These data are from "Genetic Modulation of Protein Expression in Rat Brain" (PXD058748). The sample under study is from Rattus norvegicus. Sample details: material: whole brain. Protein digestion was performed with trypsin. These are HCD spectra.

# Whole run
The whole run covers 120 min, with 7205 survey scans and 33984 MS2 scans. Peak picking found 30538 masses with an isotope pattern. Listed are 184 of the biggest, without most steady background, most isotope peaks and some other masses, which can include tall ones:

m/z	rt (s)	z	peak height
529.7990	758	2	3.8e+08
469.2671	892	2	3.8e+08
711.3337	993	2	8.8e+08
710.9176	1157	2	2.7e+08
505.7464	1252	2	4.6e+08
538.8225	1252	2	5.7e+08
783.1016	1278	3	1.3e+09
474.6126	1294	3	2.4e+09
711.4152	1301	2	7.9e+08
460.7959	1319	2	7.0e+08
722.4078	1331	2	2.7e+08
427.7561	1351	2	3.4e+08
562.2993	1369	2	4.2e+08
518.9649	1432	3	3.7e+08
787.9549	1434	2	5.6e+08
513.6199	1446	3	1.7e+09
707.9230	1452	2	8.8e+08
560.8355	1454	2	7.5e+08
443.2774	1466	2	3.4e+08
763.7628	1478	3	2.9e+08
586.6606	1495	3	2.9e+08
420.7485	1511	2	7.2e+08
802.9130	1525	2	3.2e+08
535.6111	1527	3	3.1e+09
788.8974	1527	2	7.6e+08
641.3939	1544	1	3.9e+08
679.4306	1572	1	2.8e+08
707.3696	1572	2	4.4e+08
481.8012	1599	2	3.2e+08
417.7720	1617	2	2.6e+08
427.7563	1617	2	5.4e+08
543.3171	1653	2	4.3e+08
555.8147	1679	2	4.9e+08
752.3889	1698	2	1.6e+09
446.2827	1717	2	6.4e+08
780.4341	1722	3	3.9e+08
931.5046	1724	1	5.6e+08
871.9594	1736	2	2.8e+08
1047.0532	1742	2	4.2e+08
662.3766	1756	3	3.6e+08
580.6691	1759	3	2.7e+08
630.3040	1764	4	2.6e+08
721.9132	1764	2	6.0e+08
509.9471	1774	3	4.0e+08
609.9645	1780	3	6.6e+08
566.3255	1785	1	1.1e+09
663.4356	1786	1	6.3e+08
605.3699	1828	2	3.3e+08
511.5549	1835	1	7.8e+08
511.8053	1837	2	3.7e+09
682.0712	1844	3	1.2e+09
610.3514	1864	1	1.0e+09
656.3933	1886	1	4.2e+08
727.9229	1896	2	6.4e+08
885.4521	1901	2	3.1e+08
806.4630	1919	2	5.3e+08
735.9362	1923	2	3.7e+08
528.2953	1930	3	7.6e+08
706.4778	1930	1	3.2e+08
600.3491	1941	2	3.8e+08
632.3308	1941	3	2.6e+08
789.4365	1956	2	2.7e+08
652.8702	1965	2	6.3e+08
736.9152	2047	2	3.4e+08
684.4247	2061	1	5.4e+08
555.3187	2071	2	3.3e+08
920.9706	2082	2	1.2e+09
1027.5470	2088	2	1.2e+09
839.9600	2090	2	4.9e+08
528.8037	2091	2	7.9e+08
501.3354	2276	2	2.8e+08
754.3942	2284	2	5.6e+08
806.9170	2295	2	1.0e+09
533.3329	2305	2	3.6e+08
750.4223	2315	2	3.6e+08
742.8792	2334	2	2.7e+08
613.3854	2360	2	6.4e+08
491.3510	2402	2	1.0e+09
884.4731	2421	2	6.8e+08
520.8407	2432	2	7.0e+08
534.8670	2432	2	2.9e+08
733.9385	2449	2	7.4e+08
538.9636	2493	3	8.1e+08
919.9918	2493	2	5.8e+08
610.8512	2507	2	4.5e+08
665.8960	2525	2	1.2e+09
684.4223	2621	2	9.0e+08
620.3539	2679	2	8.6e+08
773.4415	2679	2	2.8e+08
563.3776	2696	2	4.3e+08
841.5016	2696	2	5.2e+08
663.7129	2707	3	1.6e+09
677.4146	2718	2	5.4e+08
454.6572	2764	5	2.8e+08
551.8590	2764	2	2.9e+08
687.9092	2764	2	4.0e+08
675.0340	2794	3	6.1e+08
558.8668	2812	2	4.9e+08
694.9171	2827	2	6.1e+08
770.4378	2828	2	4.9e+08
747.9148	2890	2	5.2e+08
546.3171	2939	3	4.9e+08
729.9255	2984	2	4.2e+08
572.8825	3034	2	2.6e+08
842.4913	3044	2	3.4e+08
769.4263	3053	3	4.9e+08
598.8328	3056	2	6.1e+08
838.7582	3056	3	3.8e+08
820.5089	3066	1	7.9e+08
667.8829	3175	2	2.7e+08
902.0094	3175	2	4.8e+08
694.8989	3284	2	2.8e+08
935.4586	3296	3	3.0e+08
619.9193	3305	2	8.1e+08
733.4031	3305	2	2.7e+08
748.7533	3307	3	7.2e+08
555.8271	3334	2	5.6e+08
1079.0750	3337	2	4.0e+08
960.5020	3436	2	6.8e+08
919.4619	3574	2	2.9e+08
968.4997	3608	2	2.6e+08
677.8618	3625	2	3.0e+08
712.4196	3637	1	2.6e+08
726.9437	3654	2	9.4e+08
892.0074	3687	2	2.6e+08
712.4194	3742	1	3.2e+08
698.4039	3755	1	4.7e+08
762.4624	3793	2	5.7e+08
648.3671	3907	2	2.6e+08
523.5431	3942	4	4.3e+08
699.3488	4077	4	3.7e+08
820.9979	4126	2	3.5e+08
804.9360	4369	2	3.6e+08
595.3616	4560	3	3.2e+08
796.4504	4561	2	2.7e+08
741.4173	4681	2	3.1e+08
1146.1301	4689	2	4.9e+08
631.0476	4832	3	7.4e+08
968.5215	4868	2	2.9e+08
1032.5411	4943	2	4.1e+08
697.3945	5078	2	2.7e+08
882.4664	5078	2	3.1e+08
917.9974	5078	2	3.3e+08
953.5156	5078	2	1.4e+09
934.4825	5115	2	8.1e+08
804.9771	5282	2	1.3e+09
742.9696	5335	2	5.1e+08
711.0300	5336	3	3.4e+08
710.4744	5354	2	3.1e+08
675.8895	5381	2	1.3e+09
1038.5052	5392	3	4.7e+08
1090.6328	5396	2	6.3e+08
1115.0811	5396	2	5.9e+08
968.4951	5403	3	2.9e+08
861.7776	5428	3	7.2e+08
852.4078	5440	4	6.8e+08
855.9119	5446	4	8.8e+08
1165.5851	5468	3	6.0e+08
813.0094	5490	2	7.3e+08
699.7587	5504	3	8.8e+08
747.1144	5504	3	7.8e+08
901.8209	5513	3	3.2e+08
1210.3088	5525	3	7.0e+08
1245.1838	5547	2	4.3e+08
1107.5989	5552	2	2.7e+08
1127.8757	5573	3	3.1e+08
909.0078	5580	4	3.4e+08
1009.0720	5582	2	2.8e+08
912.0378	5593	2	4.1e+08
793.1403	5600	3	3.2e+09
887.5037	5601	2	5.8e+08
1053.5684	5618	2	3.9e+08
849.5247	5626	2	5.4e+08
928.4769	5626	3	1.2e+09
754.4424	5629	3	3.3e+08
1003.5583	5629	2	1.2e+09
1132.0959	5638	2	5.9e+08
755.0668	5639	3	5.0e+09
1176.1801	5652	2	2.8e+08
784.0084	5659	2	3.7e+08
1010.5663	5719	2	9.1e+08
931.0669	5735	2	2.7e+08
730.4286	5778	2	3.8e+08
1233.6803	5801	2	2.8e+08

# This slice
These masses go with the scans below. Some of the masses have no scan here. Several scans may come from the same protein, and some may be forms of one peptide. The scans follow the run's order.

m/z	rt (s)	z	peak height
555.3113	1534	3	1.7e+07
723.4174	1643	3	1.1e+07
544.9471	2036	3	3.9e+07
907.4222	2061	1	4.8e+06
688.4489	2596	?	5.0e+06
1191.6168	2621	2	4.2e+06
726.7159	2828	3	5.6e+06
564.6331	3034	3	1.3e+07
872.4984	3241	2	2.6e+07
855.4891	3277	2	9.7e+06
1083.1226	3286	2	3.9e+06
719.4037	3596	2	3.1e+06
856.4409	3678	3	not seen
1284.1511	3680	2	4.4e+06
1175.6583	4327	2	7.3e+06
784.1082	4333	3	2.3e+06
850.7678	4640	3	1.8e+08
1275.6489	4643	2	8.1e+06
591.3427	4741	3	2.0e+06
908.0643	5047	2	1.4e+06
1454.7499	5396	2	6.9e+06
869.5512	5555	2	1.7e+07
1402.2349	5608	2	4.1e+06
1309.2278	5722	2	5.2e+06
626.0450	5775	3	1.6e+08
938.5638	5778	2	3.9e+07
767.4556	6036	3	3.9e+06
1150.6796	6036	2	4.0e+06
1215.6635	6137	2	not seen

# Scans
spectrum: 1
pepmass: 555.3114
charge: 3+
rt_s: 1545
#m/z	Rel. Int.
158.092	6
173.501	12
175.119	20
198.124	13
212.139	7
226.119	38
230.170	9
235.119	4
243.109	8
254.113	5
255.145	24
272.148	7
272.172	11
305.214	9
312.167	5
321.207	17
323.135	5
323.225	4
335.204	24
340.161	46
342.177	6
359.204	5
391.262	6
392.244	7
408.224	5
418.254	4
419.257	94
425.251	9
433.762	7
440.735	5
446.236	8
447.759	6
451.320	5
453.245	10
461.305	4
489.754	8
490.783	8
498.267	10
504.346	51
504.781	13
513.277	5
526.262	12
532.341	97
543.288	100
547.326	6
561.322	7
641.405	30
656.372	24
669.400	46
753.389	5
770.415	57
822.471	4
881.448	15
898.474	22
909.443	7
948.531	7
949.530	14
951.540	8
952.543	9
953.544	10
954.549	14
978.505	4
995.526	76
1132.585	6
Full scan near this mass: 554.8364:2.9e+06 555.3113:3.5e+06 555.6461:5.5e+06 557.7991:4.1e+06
Peptide candidates: {"(+304.21)-NIHPQNLPSSPR": 0.99}
From: Pre-B-cell leukemia transcription factor-interacting protein 1 (Pbxip1, A2VD12)
Identified fragments: 543.288 (y5) | 532.341 (b2) | 419.257 (b1) | 995.526 (y9) | 770.415 (y7) | 504.346 (a2) | 340.161 (int PQN) | 669.400 (b3) | 226.119 (int PQ) | 641.405 (a3) | 335.204 (b3(2+)) | 255.145 (y2-17) | 656.372 (y6) | 898.474 (y8) | 175.119 (y1) | 881.448 (y8-17) | 198.124 (int PQ-28) | 504.781 (b6(2+)) | 526.262 (y5-17) | 272.172 (y2) | 453.245 (int PQNL) | 498.267 (y9(2+)) | 305.214 (intact tag) | 446.236 (y4) | 489.754 (y9-17(2+)) | 243.109 (int QN) | 561.322 (b7(2+)) | 272.148 (y5(2+)) | 447.759 (b5(2+)) | 391.262 (a1) | 1132.585 (y10) | 342.177 (y3-17) | 158.092 (y1-17) | 753.389 (y7-17) | 440.735 (y8-18(2+)) | 359.204 (y3) | 235.119 (int HP) | 978.505 (y9-17)

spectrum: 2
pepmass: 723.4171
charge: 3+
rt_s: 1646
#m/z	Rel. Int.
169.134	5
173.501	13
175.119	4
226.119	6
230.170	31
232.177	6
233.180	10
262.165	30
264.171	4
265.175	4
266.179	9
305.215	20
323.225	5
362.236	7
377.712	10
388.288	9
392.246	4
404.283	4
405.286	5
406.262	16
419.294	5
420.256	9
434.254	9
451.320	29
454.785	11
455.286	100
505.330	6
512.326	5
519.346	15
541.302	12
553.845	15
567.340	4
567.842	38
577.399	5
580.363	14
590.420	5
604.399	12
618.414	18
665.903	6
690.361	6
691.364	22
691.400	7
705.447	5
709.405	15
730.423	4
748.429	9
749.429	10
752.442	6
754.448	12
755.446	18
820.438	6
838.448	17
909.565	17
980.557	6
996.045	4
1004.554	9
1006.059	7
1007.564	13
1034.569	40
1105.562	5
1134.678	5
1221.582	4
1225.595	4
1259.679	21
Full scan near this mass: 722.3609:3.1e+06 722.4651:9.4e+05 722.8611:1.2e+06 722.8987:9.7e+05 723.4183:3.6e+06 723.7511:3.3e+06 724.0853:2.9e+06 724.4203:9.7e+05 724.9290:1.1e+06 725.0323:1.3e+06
Peptide candidates: {"(+304.21)-GK(+304.21)DPQPVEEEK(+304.21)": 0.99}
From: Small integral membrane protein 12 (Smim12, D4ACP2)
Identified fragments: 455.286 (b3(2+)) | 1034.569 (y6) | 567.842 (b5(2+)) | 451.320 (y1) | 1259.679 (y8) | 305.215 (intact tag) | 838.448 (y4) | 909.565 (b3) | 709.405 (y3) | 580.363 (y2) | 362.236 (b1) | 691.400 (y3-18) | 226.119 (int PQ) | 665.903 (b7(2+)) | 820.438 (y4-18) | 1134.678 (b5) | 730.423 (b8(2+))

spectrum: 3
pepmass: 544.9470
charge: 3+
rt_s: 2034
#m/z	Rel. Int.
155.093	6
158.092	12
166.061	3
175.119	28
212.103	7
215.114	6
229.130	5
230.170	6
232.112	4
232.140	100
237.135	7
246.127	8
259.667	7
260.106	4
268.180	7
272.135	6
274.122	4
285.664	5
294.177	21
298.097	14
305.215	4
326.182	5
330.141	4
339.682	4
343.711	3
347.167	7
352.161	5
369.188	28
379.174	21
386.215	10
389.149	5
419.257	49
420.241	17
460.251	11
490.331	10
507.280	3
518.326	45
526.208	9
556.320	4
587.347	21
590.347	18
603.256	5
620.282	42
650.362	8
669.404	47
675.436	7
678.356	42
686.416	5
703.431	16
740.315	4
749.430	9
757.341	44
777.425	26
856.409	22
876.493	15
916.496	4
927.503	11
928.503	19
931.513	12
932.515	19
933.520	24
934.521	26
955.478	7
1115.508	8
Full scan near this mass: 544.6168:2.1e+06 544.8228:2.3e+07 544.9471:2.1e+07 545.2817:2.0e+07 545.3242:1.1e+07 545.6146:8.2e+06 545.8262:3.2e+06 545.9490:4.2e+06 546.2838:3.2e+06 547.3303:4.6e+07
Peptide candidates: {"(+304.21)-NVC(+57.02)VVHC(+57.02)LDGR": 0.99}
From: Auxilin (Dnajc6, A0A8I6AMT9)
Identified fragments: 232.140 (y2) | 419.257 (b1) | 518.326 (b2) | 757.341 (y6) | 678.356 (b3) | 620.282 (y5) | 175.119 (y1) | 777.425 (b4) | 856.409 (y7) | 379.174 (y6(2+)) | 876.493 (b5) | 298.097 (int HC(+57.02)) | 158.092 (y1-17) | 460.251 (y4) | 490.331 (a2) | 749.430 (a4) | 526.208 (int HC(+57.02)LD) | 1115.508 (y9) | 246.127 (int C(+57.02)L-28) | 650.362 (a3) | 955.478 (y8) | 237.135 (int VH) | 347.167 (y3) | 215.114 (y2-17) | 603.256 (y5-17) | 389.149 (int C(+57.02)LD) | 232.112 (int VC(+57.02)-28) | 305.215 (intact tag) | 330.141 (y3-17) | 740.315 (y6-17) | 260.106 (int VC(+57.02)) | 274.122 (int C(+57.02)L) | 507.280 (b6(2+))

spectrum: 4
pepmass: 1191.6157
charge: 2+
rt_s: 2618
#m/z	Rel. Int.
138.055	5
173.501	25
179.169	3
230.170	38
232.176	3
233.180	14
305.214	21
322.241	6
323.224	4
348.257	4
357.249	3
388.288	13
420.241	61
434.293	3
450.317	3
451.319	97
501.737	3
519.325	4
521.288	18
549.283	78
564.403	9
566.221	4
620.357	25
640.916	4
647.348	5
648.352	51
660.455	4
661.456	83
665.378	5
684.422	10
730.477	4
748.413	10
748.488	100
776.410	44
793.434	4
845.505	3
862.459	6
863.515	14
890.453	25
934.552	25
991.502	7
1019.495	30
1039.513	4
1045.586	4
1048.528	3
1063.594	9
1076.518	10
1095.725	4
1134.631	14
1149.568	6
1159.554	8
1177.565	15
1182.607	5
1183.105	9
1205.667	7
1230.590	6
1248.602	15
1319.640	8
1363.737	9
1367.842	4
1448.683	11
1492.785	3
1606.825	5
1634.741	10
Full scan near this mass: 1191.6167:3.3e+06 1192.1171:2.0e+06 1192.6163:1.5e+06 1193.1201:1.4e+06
Peptide candidates: {"(+304.21)-DEVQNEGTAAEADSPLK(+304.21)": 0.99}
From: Cell cycle and apoptosis regulator 2 (Ccar2, F1LM55)
Identified fragments: 748.488 (y4) | 451.319 (y1) | 661.456 (y3) | 549.283 (b2) | 420.241 (b1) | 648.352 (b3) | 776.410 (b4) | 1019.495 (b6) | 934.552 (y6) | 890.453 (b5) | 620.357 (a3) | 305.214 (intact tag) | 521.288 (a2) | 1248.602 (b9) | 1177.565 (b8) | 863.515 (y5) | 1134.631 (y8) | 1448.683 (b11) | 748.413 (a4) | 1076.518 (b7) | 1634.741 (b13) | 1063.594 (y7) | 564.403 (y2) | 1363.737 (y11) | 1183.105 (p-17(2+)) | 1159.554 (b8-18) | 1319.640 (b10) | 1205.667 (y9) | 991.502 (a6) | 1149.568 (a8) | 862.459 (a5) | 1230.590 (b9-18) | 1606.825 (y13) | 1182.607 (p-18(2+)) | 1045.586 (y7-18) | 730.477 (y4-18) | 845.505 (y5-18) | 1492.785 (y12) | 434.293 (y1-17) | 1048.528 (a7)

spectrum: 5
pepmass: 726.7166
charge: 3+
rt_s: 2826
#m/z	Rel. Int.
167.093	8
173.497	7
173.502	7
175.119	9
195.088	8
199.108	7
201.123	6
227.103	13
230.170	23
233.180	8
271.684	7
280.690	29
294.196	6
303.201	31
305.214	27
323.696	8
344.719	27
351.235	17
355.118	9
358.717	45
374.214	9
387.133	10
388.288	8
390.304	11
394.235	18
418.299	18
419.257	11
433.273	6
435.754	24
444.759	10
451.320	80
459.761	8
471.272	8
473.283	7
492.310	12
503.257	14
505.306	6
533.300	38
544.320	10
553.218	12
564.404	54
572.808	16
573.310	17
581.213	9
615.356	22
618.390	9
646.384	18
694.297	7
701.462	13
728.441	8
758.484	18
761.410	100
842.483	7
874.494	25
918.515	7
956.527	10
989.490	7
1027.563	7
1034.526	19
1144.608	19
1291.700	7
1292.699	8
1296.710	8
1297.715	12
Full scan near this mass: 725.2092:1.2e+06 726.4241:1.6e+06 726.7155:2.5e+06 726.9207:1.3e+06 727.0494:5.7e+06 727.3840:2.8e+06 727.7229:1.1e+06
Peptide candidates: {"(+304.21)-NNIDIC(+57.02)PEC(+57.02)GHLK(+304.21)": 0.99}
From: Large ribosomal subunit protein bL32m (Mrpl32, D4AEG6)
Identified fragments: 761.410 (b4) | 451.320 (y1) | 564.404 (y2) | 533.300 (b2) | 305.214 (intact tag) | 874.494 (b5) | 1034.526 (b6) | 1144.608 (y7) | 646.384 (b3) | 758.484 (y4) | 573.310 (y7(2+) 13C) | 351.235 (y3(2+)) | 572.808 (y7(2+)) | 701.462 (y3) | 227.103 (int PE) | 419.257 (b1) | 387.133 (int C(+57.02)PE) | 581.213 (int PEC(+57.02)GH) | 618.390 (a3) | 355.118 (int C(+57.02)GH) | 459.761 (y5(2+)) | 195.088 (int GH) | 167.093 (int GH-28) | 918.515 (y5) | 694.297 (int PEC(+57.02)GHL) | 199.108 (int PE-28) | 505.306 (a2)

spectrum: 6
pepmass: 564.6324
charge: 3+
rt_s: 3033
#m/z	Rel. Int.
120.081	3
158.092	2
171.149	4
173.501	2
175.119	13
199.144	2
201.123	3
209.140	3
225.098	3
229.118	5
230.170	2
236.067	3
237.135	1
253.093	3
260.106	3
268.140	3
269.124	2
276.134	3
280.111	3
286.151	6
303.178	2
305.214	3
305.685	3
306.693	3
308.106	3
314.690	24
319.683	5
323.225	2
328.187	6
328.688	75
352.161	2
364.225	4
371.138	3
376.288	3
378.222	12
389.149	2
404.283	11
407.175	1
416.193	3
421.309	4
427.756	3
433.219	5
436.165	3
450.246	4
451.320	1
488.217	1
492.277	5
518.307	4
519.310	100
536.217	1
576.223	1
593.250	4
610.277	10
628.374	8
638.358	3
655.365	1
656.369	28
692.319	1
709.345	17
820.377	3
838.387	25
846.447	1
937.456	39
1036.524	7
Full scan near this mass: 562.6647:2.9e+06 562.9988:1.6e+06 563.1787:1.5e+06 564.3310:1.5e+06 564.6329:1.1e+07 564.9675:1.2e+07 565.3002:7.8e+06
Peptide candidates: {"(+304.21)-VDHVVEVC(+57.02)FQR": 0.99}
From: Cullin-4A (Cul4a, B2RYJ3)
Identified fragments: 519.310 (b2) | 328.688 (b3(2+)) | 937.456 (y7) | 656.369 (b3) | 838.387 (y6) | 709.345 (y5) | 175.119 (y1) | 378.222 (b4(2+)) | 404.283 (b1) | 610.277 (y4) | 628.374 (a3) | 1036.524 (y8) | 286.151 (y2-17) | 328.187 (int VVE) | 229.118 (int VE) | 433.219 (y3-17) | 492.277 (b6(2+)) | 319.683 (b3-18(2+)) | 450.246 (y3) | 171.149 (int VV-28) | 593.250 (y4-17) | 820.377 (y6-18) | 253.093 (int DH) | 371.138 (int EVC(+57.02)-18) | 280.111 (int C(+57.02)F-28) | 201.123 (int VE-28) | 638.358 (b3-18) | 260.106 (int VC(+57.02)) | 376.288 (a1) | 120.081 (F immonium) | 427.756 (b5(2+)) | 305.214 (intact tag) | 225.098 (int DH-28) | 308.106 (int C(+57.02)F) | 209.140 (int HV-28) | 276.134 (int FQ) | 436.165 (int C(+57.02)FQ) | 158.092 (y1-17) | 303.178 (y2) | 389.149 (int EVC(+57.02)) | 199.144 (int VV) | 352.161 (int DHV) | 846.447 (p(2+)) | 488.217 (int VEVC(+57.02)) | 237.135 (int HV) | 407.175 (int VC(+57.02)F) | 692.319 (y5-17) | 536.217 (int EVC(+57.02)F)

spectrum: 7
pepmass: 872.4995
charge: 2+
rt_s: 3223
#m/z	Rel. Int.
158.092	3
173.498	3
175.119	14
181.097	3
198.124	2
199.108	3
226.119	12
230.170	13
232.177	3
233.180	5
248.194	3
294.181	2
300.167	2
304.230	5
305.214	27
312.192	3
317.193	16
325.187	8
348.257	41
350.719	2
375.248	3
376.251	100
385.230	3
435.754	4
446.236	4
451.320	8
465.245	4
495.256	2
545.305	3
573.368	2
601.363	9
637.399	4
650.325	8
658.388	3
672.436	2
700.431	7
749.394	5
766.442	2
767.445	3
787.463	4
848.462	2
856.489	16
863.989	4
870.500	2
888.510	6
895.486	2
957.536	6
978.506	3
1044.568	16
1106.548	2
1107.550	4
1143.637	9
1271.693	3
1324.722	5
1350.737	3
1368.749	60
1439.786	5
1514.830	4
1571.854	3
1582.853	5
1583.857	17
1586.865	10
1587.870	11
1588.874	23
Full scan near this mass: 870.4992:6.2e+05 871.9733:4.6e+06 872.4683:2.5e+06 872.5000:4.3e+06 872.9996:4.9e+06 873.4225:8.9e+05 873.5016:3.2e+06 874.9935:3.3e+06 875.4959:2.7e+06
Peptide candidates: {"(+304.21)-APQVSTPTLVEAAR": 0.99}
From: Albumin (Alb, P02770)
Identified fragments: 376.251 (b1) | 1368.749 (y13) | 348.257 (a1) | 305.214 (intact tag) | 856.489 (y8) | 1044.568 (y10) | 317.193 (y3) | 175.119 (y1) | 226.119 (int PQ) | 601.363 (b3) | 1143.637 (y11) | 325.187 (int PQV) | 700.431 (b4) | 888.510 (b6) | 957.536 (y9) | 787.463 (b5) | 863.989 (p-17(2+)) | 446.236 (y4) | 1350.737 (y13-18) | 545.305 (y5) | 312.192 (int PTL) | 199.108 (int TP) | 181.097 (int TP-18) | 1271.693 (y12) | 658.388 (y6) | 158.092 (y1-17) | 672.436 (a4) | 573.368 (a3) | 300.167 (y3-17) | 198.124 (int PQ-28) | 294.181 (int PTL-18) | 870.500 (b6-18)

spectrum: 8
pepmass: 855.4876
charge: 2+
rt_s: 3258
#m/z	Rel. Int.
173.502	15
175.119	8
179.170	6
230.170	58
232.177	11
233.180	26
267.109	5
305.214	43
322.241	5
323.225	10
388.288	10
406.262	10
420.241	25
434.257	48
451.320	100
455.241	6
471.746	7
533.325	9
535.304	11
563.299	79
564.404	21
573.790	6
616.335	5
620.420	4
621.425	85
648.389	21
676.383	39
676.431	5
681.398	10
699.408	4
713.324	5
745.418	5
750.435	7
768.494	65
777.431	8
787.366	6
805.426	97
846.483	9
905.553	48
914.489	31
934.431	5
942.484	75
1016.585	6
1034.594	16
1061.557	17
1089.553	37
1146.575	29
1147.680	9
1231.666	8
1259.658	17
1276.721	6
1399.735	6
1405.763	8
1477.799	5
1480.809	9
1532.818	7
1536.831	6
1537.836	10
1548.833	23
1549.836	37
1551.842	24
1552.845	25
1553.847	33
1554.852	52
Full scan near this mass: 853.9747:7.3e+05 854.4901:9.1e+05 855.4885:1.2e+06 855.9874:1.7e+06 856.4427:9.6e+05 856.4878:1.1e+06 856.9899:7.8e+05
Peptide candidates: {"(+304.21)-EEIEHFGIK(+304.21)": 0.99}
From: Septin-4 (Septin4, A0A096MJN4)
Identified fragments: 451.320 (y1) | 805.426 (b4) | 621.425 (y3) | 563.299 (b2) | 942.484 (b5) | 768.494 (y4) | 905.553 (y5) | 434.257 (b1) | 305.214 (intact tag) | 676.383 (b3) | 1089.553 (b6) | 914.489 (a5) | 1146.575 (b7) | 564.404 (y2) | 648.389 (a3) | 1061.557 (a6) | 1259.658 (b8) | 1034.594 (y6) | 535.304 (a2) | 406.262 (a1) | 846.483 (p-18(2+)) | 1147.680 (y7) | 1231.666 (a8) | 777.431 (a4) | 471.746 (b5(2+)) | 1016.585 (y6-18) | 455.241 (int HFGI) | 1276.721 (y8) | 573.790 (b7(2+)) | 267.109 (int EH)

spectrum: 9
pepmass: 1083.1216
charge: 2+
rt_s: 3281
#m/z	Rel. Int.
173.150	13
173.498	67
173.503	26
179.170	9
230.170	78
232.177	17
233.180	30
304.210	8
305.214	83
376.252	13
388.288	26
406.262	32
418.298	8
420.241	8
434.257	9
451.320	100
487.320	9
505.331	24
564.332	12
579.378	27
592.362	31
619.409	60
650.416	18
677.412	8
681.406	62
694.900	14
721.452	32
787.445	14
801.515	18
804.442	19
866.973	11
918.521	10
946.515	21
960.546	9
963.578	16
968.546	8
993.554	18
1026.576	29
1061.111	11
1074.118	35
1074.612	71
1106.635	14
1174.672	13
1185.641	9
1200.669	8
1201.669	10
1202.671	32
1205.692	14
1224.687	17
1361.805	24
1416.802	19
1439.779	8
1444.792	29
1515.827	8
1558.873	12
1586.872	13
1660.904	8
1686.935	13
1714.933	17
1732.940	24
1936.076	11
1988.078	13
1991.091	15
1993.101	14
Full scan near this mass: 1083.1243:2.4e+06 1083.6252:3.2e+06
Peptide candidates: {"(+304.21)-TVSPDRLELEAAQK(+304.21)": 0.99}
From: Importin subunit beta-1 (Kpnb1, P52296)
Identified fragments: 451.320 (y1) | 305.214 (intact tag) | 1074.612 (p-17(2+)) | 681.406 (y9(2+)) | 1074.118 (p-18(2+)) | 721.452 (y4) | 1202.671 (b8) | 406.262 (b1) | 592.362 (b3) | 1444.792 (b10) | 579.378 (y2) | 1361.805 (y9) | 505.331 (b2) | 804.442 (b5) | 1416.802 (a10) | 650.416 (y3) | 1714.933 (b13) | 963.578 (y6) | 787.445 (y11(2+)) | 1586.872 (b12) | 1174.672 (a8) | 1686.935 (a13) | 1558.873 (a12) | 960.546 (b6) | 1185.641 (b8-17) | 487.320 (b2-18) | 1515.827 (b11) | 1660.904 (y12)

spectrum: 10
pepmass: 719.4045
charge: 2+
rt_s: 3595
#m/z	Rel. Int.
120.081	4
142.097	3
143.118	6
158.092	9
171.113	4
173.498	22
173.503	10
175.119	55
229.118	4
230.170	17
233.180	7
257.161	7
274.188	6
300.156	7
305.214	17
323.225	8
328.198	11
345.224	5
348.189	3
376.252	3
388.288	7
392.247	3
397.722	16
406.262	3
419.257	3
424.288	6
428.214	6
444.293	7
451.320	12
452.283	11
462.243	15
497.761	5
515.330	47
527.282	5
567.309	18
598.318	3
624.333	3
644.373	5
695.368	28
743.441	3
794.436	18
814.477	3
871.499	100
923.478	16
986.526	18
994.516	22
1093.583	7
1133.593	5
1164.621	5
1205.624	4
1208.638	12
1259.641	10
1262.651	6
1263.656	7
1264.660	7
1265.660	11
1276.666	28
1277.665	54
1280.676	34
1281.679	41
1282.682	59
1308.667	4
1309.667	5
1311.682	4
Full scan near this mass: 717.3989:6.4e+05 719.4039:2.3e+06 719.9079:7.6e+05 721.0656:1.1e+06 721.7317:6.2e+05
Peptide candidates: {"(+304.21)-FDGAVEAVAVR": 0.99}
From: alpha-1,2-Mannosidase (Man1a2, D3ZR49)
Identified fragments: 871.499 (y9) | 175.119 (y1) | 515.330 (y5) | 695.368 (b4) | 994.516 (b7) | 794.436 (b5) | 986.526 (y10) | 567.309 (b2) | 305.214 (intact tag) | 923.478 (b6) | 328.198 (y3-17) | 452.283 (b1) | 158.092 (y1-17) | 444.293 (y4) | 300.156 (int AVE) | 1093.583 (b8) | 257.161 (y2-17) | 274.188 (y2) | 143.118 (int AV-28) | 424.288 (a1) | 644.373 (y6) | 345.224 (y3) | 1164.621 (b9) | 171.113 (int AV) | 229.118 (int VE) | 120.081 (F immonium) | 624.333 (b3) | 743.441 (y7) | 814.477 (y8)

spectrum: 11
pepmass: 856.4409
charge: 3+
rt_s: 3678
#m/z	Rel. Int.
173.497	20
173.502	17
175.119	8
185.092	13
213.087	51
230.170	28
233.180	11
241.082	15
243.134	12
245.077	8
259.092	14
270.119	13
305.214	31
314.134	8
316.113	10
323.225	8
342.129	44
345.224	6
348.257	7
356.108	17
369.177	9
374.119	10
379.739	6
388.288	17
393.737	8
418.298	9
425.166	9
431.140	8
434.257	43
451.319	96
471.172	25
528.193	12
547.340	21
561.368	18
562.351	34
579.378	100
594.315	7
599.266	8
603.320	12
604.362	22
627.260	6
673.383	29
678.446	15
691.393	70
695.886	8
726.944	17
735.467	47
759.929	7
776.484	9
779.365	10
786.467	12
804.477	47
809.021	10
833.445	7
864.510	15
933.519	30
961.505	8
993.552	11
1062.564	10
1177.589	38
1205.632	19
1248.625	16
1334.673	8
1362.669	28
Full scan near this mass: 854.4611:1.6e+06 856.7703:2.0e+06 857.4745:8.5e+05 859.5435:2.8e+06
Peptide candidates: {"(+304.21)-ELGSLEEDANPDEEGVQK(+304.21)": 0.90}
From: Protein canopy homolog 3 (Cnpy3, G3V828)
Identified fragments: 579.378 (y2) | 451.319 (y1) | 691.393 (b4) | 213.087 (int PD) | 735.467 (y4) | 804.477 (b5) | 342.129 (int PDE) | 434.257 (b1) | 1177.589 (b8) | 562.351 (y2-17) | 305.214 (intact tag) | 933.519 (b6) | 673.383 (b4-18) | 1362.669 (b10) | 471.172 (int PDEE) | 604.362 (b3) | 547.340 (b2) | 1205.632 (y8) | 561.368 (y2-18) | 356.108 (int EED-18) | 1248.625 (b9) | 864.510 (y5) | 678.446 (y3) | 241.082 (int EE-18) | 259.092 (int EE) | 185.092 (int PD-28) | 243.134 (int LE) | 786.467 (b5-18) | 528.193 (int PDEEG) | 603.320 (y8(2+)) | 993.552 (y6) | 316.113 (int EDA) | 1062.564 (b7) | 374.119 (int EED) | 776.484 (a5) | 245.077 (int ED) | 431.140 (int DEEG) | 1334.673 (a10) | 594.315 (y8-18(2+)) | 627.260 (int PDEEGV)

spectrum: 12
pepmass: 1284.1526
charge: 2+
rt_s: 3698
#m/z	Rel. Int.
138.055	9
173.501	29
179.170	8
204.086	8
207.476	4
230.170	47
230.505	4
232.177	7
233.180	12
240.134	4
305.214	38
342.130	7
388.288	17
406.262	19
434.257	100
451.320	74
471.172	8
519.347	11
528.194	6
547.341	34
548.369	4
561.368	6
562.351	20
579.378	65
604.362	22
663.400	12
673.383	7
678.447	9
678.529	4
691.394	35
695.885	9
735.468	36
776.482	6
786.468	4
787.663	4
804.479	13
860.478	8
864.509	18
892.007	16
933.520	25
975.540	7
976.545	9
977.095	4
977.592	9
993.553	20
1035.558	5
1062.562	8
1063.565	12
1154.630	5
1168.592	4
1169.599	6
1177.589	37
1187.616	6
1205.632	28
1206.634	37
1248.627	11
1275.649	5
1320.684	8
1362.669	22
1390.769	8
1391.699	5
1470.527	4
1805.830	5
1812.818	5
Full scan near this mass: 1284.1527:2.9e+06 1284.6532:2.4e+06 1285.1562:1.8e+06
Same neutral mass as scan 11, at another charge and at about the same time. Recurring here: that scan's b10, y1, y2, y3, y4, y5, y6 and y8.
Peptide candidates: {"(+304.21)-ELGSLEEDANPDEEGVQK(+304.21)": 0.99}
From: Protein canopy homolog 3 (Cnpy3, G3V828)
Identified fragments: 434.257 (b1) | 451.320 (y1) | 579.378 (y2) | 305.214 (intact tag) | 1177.589 (b8) | 1206.634 (y8 13C) | 735.468 (y4) | 691.394 (b4) | 547.341 (b2) | 1205.632 (y8) | 933.520 (b6) | 604.362 (b3) | 1362.669 (b10) | 993.553 (y6) | 562.351 (y2-17) | 406.262 (a1) | 864.509 (y5) | 804.479 (b5) | 663.400 (a4) | 1248.627 (b9) | 519.347 (a2) | 678.447 (y3) | 976.545 (y6-18 13C) | 1062.562 (b7) | 471.172 (int PDEE) | 342.130 (int PDE) | 975.540 (y6-18) | 673.383 (b4-18) | 1187.616 (y8-18) | 528.194 (int PDEEG) | 561.368 (y2-18) | 776.482 (a5) | 1275.649 (p-17(2+)) | 786.468 (b5-18)

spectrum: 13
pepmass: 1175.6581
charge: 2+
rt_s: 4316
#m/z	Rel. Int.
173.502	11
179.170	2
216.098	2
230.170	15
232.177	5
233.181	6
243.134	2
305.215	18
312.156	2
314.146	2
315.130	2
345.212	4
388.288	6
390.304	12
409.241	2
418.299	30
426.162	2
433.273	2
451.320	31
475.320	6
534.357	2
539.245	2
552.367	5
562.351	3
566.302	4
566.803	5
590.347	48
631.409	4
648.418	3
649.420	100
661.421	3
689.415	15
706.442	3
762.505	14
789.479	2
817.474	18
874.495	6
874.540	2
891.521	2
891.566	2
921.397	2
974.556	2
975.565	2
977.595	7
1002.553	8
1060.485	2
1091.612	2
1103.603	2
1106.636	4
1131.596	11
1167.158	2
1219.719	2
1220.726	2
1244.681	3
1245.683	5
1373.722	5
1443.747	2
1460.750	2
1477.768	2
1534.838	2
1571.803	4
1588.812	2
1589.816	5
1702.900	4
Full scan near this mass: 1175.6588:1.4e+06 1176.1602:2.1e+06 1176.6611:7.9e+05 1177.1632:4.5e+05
Peptide candidates: {"(+304.21)-IGDVQGQELESQLPTK(+304.21)": 0.99}
From: Deubiquitinating protein VCPIP1 (Vcpip1, Q8CF97)
Identified fragments: 649.420 (y3) | 590.347 (b3) | 451.320 (y1) | 418.299 (b1) | 305.215 (intact tag) | 817.474 (b5) | 689.415 (b4) | 762.505 (y4) | 390.304 (a1) | 1131.596 (b8) | 1002.553 (b7) | 977.595 (y6) | 874.495 (b6) | 475.320 (b2) | 552.367 (y2) | 1373.722 (b10) | 631.409 (y3-18) | 1106.636 (y7) | 661.421 (a4) | 562.351 (a3) | 1244.681 (b9) | 1588.812 (b12) | 789.479 (a5) | 1103.603 (a8) | 315.130 (int GQE) | 975.565 (a7 13C) | 974.556 (a7) | 1460.750 (b11) | 534.357 (y2-18) | 243.134 (int EL) | 1220.726 (y8 13C) | 216.098 (int SQ) | 314.146 (int QGQ) | 1219.719 (y8)

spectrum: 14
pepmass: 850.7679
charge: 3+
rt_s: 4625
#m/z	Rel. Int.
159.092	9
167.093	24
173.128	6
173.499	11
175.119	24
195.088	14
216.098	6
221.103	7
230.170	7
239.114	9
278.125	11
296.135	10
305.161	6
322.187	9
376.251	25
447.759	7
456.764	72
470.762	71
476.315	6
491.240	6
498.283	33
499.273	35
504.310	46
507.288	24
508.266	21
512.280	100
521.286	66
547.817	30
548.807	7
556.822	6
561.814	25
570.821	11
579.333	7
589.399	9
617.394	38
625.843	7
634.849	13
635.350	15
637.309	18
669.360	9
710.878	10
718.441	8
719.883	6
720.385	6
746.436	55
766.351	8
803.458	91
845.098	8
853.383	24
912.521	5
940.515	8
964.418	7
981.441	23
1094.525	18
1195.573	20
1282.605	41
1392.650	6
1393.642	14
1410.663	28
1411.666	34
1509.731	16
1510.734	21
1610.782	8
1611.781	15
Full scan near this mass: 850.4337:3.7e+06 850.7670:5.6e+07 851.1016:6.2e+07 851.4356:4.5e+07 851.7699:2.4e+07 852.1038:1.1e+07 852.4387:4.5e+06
Peptide candidates: {"(+304.21)-AQLEGHTVQSTLQSEEWFR": 0.99}
From: Neurofilament heavy polypeptide (Nefh, P16884)
Identified fragments: 512.280 (b7-18(2+)) | 803.458 (b5) | 470.762 (b6(2+)) | 521.286 (b7(2+)) | 746.436 (b4) | 504.310 (b2) | 1282.605 (y10) | 617.394 (b3) | 1411.666 (y11 13C) | 1410.663 (y11) | 561.814 (b8-18(2+)) | 376.251 (b1) | 167.093 (int GH-28) | 853.383 (y6) | 175.119 (y1) | 981.441 (y7) | 508.266 (y3) | 1510.734 (y12 13C) | 1195.573 (y9) | 1094.525 (y8) | 637.309 (y4) | 1509.731 (y12) | 635.350 (b9(2+) 13C) | 1611.781 (y13 13C) | 1393.642 (y11-17) | 195.088 (int GH) | 634.849 (b9(2+)) | 278.125 (int GHT-18) | 570.821 (b8(2+)) | 296.135 (int GHT) | 322.187 (y2) | 589.399 (a3) | 669.360 (b10-18(2+)) | 159.092 (W immonium) | 239.114 (int HT) | 940.515 (b6) | 718.441 (a4) | 766.351 (y5) | 845.098 (p-17(3+)) | 1610.782 (y13) | 964.418 (y7-17) | 625.843 (b9-18(2+)) | 221.103 (int HT-18) | 305.161 (y2-17) | 720.385 (b11-18(2+) 13C) | 491.240 (y3-17) | 719.883 (b11-18(2+)) | 216.098 (int QS) | 1392.650 (y11-18) | 476.315 (a2) | 912.521 (a6)

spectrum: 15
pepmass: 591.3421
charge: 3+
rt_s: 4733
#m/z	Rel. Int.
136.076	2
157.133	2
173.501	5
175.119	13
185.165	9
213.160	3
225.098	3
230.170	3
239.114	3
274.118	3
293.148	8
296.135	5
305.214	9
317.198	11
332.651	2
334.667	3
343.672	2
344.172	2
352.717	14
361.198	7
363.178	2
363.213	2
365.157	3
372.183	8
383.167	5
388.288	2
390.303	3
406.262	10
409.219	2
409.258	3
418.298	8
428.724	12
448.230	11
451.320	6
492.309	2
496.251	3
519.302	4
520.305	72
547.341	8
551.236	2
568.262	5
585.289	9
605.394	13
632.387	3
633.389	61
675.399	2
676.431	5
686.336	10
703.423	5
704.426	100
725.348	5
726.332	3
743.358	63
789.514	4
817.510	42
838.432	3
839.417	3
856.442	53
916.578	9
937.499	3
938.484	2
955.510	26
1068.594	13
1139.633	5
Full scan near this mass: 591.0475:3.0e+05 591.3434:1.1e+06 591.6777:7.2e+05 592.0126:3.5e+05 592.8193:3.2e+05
Peptide candidates: {"(+304.21)-TNLALVIGTHSWR": 0.99}
From: Sodium/calcium exchanger 2 (Slc8a2, P48768)
Identified fragments: 704.426 (b4) | 520.305 (b2) | 743.358 (y6) | 633.389 (b3) | 856.442 (y7) | 817.510 (b5) | 955.510 (y8) | 1068.594 (y9) | 175.119 (y1) | 605.394 (a3) | 428.724 (y7(2+)) | 448.230 (y3) | 686.336 (y5) | 406.262 (b1) | 916.578 (b6) | 185.165 (int LV-28) | 585.289 (y4) | 305.214 (intact tag) | 293.148 (y4(2+)) | 372.183 (y6(2+)) | 361.198 (y2) | 383.167 (int GTHS) | 676.431 (a4) | 725.348 (y6-18) | 296.135 (int GTH) | 1139.633 (y10) | 568.262 (y4-17) | 789.514 (a5) | 213.160 (int LV) | 726.332 (y6-17) | 239.114 (int TH) | 225.098 (int HS) | 274.118 (int SW) | 839.417 (y7-17) | 838.432 (y7-18) | 937.499 (y8-18) | 334.667 (y5-18(2+)) | 492.309 (a2) | 363.178 (y6-18(2+)) | 344.172 (y2-17) | 409.219 (int IGTH) | 938.484 (y8-17) | 343.672 (y5(2+))

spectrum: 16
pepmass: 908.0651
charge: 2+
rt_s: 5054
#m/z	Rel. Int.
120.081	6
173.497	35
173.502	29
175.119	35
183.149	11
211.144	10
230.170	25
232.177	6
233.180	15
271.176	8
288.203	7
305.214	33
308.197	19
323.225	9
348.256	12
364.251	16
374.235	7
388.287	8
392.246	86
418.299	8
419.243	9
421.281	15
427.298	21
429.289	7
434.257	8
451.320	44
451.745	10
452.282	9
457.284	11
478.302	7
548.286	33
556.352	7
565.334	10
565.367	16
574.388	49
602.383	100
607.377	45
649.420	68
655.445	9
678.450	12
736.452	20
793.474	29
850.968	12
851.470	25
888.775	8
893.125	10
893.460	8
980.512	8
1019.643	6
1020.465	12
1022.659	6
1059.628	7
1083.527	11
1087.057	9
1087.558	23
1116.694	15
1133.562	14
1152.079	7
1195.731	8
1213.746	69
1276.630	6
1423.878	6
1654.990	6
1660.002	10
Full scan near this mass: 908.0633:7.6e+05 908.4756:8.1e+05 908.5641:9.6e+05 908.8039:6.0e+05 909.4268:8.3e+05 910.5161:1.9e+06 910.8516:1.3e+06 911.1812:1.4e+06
Peptide candidates: {"(+304.21)-SPLPPILGSPTK(+304.21)": 0.99}
From: Serine/threonine-protein kinase (Ulk1, D3ZMG0)
Identified fragments: 602.383 (b3) | 392.246 (b1) | 1213.746 (y9) | 649.420 (y3) | 574.388 (a3) | 607.377 (y9(2+)) | 451.320 (y1) | 305.214 (intact tag) | 793.474 (y5) | 736.452 (y4) | 308.197 (int PLP) | 364.251 (a1) | 421.281 (int LPPI) | 1116.694 (y8) | 183.149 (int PL-28) | 565.334 (int PPILGS) | 211.144 (int PL) | 1195.731 (y9-18) | 478.302 (int PPILG) | 1022.659 (b7) | 1019.643 (y7) | 1423.878 (y11)

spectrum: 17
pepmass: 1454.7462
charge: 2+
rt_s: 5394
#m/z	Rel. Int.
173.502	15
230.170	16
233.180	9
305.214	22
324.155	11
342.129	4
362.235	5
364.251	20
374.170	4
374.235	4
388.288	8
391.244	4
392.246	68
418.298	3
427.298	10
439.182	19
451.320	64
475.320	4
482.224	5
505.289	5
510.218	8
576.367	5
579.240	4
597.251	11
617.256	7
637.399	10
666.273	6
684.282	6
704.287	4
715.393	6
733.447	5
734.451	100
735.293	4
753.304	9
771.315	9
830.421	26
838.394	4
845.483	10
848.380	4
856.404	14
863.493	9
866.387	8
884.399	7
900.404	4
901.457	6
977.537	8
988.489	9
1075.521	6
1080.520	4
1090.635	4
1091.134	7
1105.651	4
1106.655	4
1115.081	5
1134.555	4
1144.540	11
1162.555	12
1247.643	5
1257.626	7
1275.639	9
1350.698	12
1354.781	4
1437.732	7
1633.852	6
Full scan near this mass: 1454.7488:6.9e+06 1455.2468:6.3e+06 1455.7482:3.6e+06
Peptide candidates: {"(+304.21)-SPPEDASSSLPVSPFENEPWK(+304.21)": 0.99}
From: Small ribosomal subunit protein mS40 (Mrps18b, F6Q5K7)
Identified fragments: 734.451 (y3) | 392.246 (b1) | 451.320 (y1) | 830.421 (b5) | 305.214 (intact tag) | 364.251 (a1) | 439.182 (int PPED) | 1350.698 (y8) | 1162.555 (b9) | 1144.540 (b9-18) | 324.155 (int PPE) | 597.251 (int PPEDAS) | 637.399 (y2) | 845.483 (y4-18) | 1275.639 (b10) | 863.493 (y4) | 988.489 (b7) | 977.537 (y5) | 510.218 (int PPEDA) | 1257.626 (b10-18) | 1437.732 (y9) | 617.256 (int PFENE) | 901.457 (b6) | 715.393 (b4) | 1633.852 (y11) | 1075.521 (b8) | 1247.643 (a10) | 342.129 (int PED) | 1134.555 (a9) | 374.170 (int PFE)

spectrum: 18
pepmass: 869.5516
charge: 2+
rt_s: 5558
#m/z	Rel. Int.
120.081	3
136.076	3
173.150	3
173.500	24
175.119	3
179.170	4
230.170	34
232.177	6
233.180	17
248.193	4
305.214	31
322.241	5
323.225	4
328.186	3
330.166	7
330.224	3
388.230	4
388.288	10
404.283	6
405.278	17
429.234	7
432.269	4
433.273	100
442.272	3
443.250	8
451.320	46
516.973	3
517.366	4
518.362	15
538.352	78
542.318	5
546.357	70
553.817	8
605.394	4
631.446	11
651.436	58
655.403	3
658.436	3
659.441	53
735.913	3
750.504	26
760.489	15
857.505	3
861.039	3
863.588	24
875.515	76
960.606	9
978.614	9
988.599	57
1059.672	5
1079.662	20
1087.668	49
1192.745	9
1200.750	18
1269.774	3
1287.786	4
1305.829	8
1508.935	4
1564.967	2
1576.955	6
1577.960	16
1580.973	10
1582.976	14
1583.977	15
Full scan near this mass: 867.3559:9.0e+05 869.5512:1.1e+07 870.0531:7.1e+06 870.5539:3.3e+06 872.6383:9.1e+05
Peptide candidates: {"(+304.21)-QLITDLVISK(+304.21)": 0.99}
From: Synapsin-2 (Syn2, Q63537)
Identified fragments: 433.273 (b1) | 538.352 (y2) | 875.515 (b5) | 546.357 (b2) | 651.436 (y3) | 988.599 (b6) | 659.441 (b3) | 1087.668 (b7) | 451.320 (y1) | 305.214 (intact tag) | 750.504 (y4) | 863.588 (y5) | 1079.662 (y7) | 1200.750 (b8) | 405.278 (a1) | 518.362 (a2) | 760.489 (b4) | 631.446 (a3) | 978.614 (y6) | 960.606 (y6-18) | 1192.745 (y8) | 1305.829 (y9) | 443.250 (int LITD) | 429.234 (int TDLV) | 330.166 (int ITD) | 1059.672 (a7) | 1287.786 (b9) | 328.186 (int DLV) | 857.505 (b5-18) | 1269.774 (b9-18) | 861.039 (p-17(2+))

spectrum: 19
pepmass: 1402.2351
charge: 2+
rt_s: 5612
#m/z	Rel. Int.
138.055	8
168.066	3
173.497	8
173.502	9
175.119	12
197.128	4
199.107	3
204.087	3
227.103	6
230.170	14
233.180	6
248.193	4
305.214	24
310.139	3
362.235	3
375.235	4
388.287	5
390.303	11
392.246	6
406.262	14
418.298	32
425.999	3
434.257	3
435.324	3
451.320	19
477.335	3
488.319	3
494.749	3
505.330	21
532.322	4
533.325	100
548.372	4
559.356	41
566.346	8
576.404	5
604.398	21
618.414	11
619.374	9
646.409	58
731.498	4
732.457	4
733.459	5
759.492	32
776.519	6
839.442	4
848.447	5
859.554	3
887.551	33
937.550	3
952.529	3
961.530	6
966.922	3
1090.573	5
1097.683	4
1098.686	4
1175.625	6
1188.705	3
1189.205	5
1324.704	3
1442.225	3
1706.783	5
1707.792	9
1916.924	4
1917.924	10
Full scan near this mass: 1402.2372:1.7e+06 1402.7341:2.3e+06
Peptide candidates: {"(+304.21)-LDIIQPLPETC(+57.02)EEISSDALTVR": 0.99}
From: Vacuolar protein sorting-associated protein 41 homolog (Vps41, A0A8I5ZWM9)
Identified fragments: 533.325 (b2) | 646.409 (b3) | 559.356 (y5) | 887.551 (b5) | 759.492 (b4) | 418.298 (b1) | 305.214 (intact tag) | 505.330 (a2) | 175.119 (y1) | 390.303 (a1) | 618.414 (a3) | 1707.792 (y15 13C) | 227.103 (int PE) | 961.530 (y9) | 1706.783 (y15) | 1090.573 (y10) | 848.447 (y8) | 1098.686 (b7 13C) | 375.235 (y3) | 1097.683 (b7) | 1916.924 (y17) | 731.498 (a4) | 488.319 (y4) | 859.554 (a5) | 199.107 (int PE-28)

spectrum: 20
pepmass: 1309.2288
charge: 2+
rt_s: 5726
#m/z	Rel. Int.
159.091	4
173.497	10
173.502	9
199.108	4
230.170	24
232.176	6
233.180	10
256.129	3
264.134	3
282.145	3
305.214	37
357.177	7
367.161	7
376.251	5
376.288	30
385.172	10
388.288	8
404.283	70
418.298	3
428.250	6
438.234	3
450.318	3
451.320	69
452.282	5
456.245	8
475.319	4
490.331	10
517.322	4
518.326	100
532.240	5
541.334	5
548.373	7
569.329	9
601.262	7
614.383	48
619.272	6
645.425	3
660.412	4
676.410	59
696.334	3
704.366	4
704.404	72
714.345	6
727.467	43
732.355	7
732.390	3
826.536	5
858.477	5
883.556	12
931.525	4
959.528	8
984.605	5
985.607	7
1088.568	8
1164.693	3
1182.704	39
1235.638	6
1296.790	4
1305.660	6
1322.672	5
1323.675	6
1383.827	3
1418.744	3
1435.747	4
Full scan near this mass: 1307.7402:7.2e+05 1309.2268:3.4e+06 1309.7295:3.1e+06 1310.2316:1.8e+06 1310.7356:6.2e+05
Peptide candidates: {"(+304.21)-VNWPGTEFSLPTTGVLYK(+304.21)": 0.99}
From: Endoplasmic reticulum lectin (Erlec1, A6JQD3)
Identified fragments: 518.326 (b2) | 704.404 (b3) | 404.283 (b1) | 451.320 (y1) | 676.410 (a3) | 614.383 (y2) | 727.467 (y3) | 1182.704 (y8) | 305.214 (intact tag) | 376.288 (a1) | 883.556 (y5) | 385.172 (int PGTE) | 490.331 (a2) | 569.329 (int PTTGVL) | 1088.568 (b7) | 456.245 (int PTTGV) | 959.528 (b6) | 357.177 (int PTTG) | 1323.675 (b9 13C) | 1235.638 (b8) | 619.272 (int PGTEFS) | 984.605 (y6) | 532.240 (int PGTEF) | 826.536 (y4) | 1322.672 (b9) | 858.477 (b5) | 1435.747 (b10) | 931.525 (a6) | 199.108 (int PT) | 159.091 (W immonium) | 1164.693 (y8-18) | 256.129 (int PGT)

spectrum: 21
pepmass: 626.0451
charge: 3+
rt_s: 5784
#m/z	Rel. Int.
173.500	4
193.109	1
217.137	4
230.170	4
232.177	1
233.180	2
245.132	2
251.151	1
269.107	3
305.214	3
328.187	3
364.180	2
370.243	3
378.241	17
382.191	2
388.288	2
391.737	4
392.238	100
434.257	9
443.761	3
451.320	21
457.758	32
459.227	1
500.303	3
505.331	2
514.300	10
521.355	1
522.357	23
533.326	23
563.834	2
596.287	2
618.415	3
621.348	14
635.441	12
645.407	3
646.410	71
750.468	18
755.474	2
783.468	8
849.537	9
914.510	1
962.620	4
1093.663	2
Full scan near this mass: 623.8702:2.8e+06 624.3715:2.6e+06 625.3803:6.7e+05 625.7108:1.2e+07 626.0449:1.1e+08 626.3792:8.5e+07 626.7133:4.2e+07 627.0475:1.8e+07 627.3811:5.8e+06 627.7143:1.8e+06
Peptide candidates: {"(+304.21)-EVLHMLVDLAK(+304.21)": 0.99}
From: Glucose-6-phosphate isomerase (Gpi, Q6P6V0)
Identified fragments: 392.238 (b4(2+)) | 646.410 (b3) | 457.758 (b5(2+)) | 522.357 (y2) | 533.326 (b2) | 451.320 (y1) | 750.468 (y4) | 621.348 (b8(2+)) | 635.441 (y3) | 514.300 (b6(2+)) | 849.537 (y5) | 434.257 (b1) | 783.468 (b4) | 217.137 (int ML-28) | 962.620 (y6) | 618.415 (a3) | 269.107 (int HM) | 305.214 (intact tag) | 328.187 (int LVD) | 382.191 (int LHM) | 245.132 (int ML) | 755.474 (a4) | 563.834 (b7(2+)) | 1093.663 (y7) | 505.331 (a2) | 459.227 (int MLVD) | 914.510 (b5) | 251.151 (int LH)

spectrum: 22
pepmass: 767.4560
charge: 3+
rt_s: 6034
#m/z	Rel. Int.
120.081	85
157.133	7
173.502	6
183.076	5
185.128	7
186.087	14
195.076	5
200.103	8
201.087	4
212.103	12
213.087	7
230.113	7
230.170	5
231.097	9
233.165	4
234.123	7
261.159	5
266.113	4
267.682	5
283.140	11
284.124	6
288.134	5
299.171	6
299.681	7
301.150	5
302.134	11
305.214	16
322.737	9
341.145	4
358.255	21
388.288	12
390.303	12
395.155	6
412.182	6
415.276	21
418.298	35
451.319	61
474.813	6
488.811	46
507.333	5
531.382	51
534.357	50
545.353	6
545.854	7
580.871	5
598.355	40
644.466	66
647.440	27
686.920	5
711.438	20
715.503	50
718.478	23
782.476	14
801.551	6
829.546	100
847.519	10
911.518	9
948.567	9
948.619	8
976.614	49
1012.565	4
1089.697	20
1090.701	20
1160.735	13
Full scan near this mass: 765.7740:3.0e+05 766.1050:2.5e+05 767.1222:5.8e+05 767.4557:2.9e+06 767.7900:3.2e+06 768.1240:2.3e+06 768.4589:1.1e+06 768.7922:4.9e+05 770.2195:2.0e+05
Peptide candidates: {"(+304.21)-ILLANFLAQTEALM(+15.99)K(+304.21)": 0.99}
From: Glucose-6-phosphate isomerase (Gpi, Q6P6V0)
Identified fragments: 829.546 (b5) | 120.081 (F immonium) | 644.466 (b3) | 451.319 (y1) | 531.382 (b2) | 534.357 (y2-64) | 715.503 (b4) | 976.614 (b6) | 598.355 (y2) | 418.298 (b1) | 647.440 (y3-64) | 718.478 (y4-64) | 1090.701 (b7 13C) | 1089.697 (b7) | 711.438 (y3) | 305.214 (intact tag) | 186.087 (int AN) | 782.476 (y4) | 1160.735 (b8) | 212.103 (int QT-18) | 390.303 (a1) | 283.140 (int AQT-18) | 302.134 (int TEA) | 847.519 (y5-64) | 231.097 (int TE) | 948.567 (y6-64) | 911.518 (y5) | 200.103 (int AQ) | 948.619 (a6) | 185.128 (int LA) | 157.133 (int LA-28) | 230.113 (int QT) | 213.087 (int TE-18) | 299.681 (y2(2+)) | 801.551 (a5) | 284.124 (int TEA-18) | 299.171 (int LAN) | 261.159 (int FL) | 301.150 (int AQT) | 267.682 (y2-64(2+)) | 183.076 (int EA-18) | 201.087 (int EA) | 1012.565 (y6) | 233.165 (int FL-28)

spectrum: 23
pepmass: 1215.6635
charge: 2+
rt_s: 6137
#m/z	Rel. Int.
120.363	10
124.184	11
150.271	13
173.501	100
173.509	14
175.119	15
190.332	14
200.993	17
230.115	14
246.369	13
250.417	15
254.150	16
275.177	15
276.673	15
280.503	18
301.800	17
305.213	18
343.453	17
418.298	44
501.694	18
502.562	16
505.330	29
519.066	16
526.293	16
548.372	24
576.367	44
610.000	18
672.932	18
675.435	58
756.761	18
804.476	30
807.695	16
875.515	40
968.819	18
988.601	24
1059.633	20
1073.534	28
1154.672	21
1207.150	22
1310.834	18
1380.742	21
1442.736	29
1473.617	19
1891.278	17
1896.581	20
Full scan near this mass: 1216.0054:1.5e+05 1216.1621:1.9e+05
Peptide candidates: {"(+304.21)-LSAVEAIANAISVVSSNGPGNR": 0.90}
From: E3 ubiquitin-protein ligase UBR5 (Ubr5, Q62671)
Identified fragments: 675.435 (b4) | 576.367 (b3) | 418.298 (b1) | 875.515 (b6) | 804.476 (b5) | 1442.736 (y15) | 505.330 (b2) | 1073.534 (y11) | 548.372 (a3) | 988.601 (b7) | 1207.150 (p-17(2+)) | 1059.633 (b8) | 305.213 (intact tag) | 175.119 (y1)

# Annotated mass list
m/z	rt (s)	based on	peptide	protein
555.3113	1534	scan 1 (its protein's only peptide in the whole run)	(+304.21)-NIHPQNLPSSPR	Pbxip1 (rests on one peptide)
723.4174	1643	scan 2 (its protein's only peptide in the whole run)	(+304.21)-GK(+304.21)DPQPVEEEK(+304.21)	Smim12 (rests on one peptide)
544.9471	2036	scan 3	(+304.21)-NVC(+57.02)VVHC(+57.02)LDGR	Dnajc6
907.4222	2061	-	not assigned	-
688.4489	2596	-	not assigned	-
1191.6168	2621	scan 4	(+304.21)-DEVQNEGTAAEADSPLK(+304.21)	Ccar2
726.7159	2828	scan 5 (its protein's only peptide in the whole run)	(+304.21)-NNIDIC(+57.02)PEC(+57.02)GHLK(+304.21)	Mrpl32 (rests on one peptide)
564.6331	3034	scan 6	(+304.21)-VDHVVEVC(+57.02)FQR	Cul4a
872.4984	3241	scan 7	(+304.21)-APQVSTPTLVEAAR	Alb
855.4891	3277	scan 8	(+304.21)-EEIEHFGIK(+304.21)	Septin4
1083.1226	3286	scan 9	(+304.21)-TVSPDRLELEAAQK(+304.21)	Kpnb1
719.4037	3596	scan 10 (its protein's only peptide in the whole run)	(+304.21)-FDGAVEAVAVR	Man1a2 (rests on one peptide)
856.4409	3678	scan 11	(+304.21)-ELGSLEEDANPDEEGVQK(+304.21)	Cnpy3
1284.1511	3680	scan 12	(+304.21)-ELGSLEEDANPDEEGVQK(+304.21)	Cnpy3
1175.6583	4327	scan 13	(+304.21)-IGDVQGQELESQLPTK(+304.21)	Vcpip1
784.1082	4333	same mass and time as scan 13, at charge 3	(+304.21)-IGDVQGQELESQLPTK(+304.21)	Vcpip1
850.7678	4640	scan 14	(+304.21)-AQLEGHTVQSTLQSEEWFR	Nefh
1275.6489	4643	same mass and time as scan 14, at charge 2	(+304.21)-AQLEGHTVQSTLQSEEWFR	Nefh
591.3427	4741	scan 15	(+304.21)-TNLALVIGTHSWR	Slc8a2
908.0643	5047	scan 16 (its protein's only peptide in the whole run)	(+304.21)-SPLPPILGSPTK(+304.21)	Ulk1 (rests on one peptide)
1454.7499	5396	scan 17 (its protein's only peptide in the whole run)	(+304.21)-SPPEDASSSLPVSPFENEPWK(+304.21)	Mrps18b (rests on one peptide)
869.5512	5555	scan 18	(+304.21)-QLITDLVISK(+304.21)	Syn2
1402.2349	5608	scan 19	(+304.21)-LDIIQPLPETC(+57.02)EEISSDALTVR	Vps41
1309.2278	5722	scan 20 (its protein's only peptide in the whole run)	(+304.21)-VNWPGTEFSLPTTGVLYK(+304.21)	Erlec1 (rests on one peptide)
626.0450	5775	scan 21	(+304.21)-EVLHMLVDLAK(+304.21)	Gpi
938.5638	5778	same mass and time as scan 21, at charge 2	(+304.21)-EVLHMLVDLAK(+304.21)	Gpi
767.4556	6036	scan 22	(+304.21)-ILLANFLAQTEALM(+15.99)K(+304.21)	Gpi
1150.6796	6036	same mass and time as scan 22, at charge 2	(+304.21)-ILLANFLAQTEALM(+15.99)K(+304.21)	Gpi
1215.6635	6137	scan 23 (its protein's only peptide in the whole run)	(+304.21)-LSAVEAIANAISVVSSNGPGNR	Ubr5 (rests on one peptide)

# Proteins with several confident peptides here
- Scans 21 and 22: 2 peptides of Glucose-6-phosphate isomerase (Gpi, Q6P6V0). These scans cover residues 63-73 and 424-438 of its 558 residues.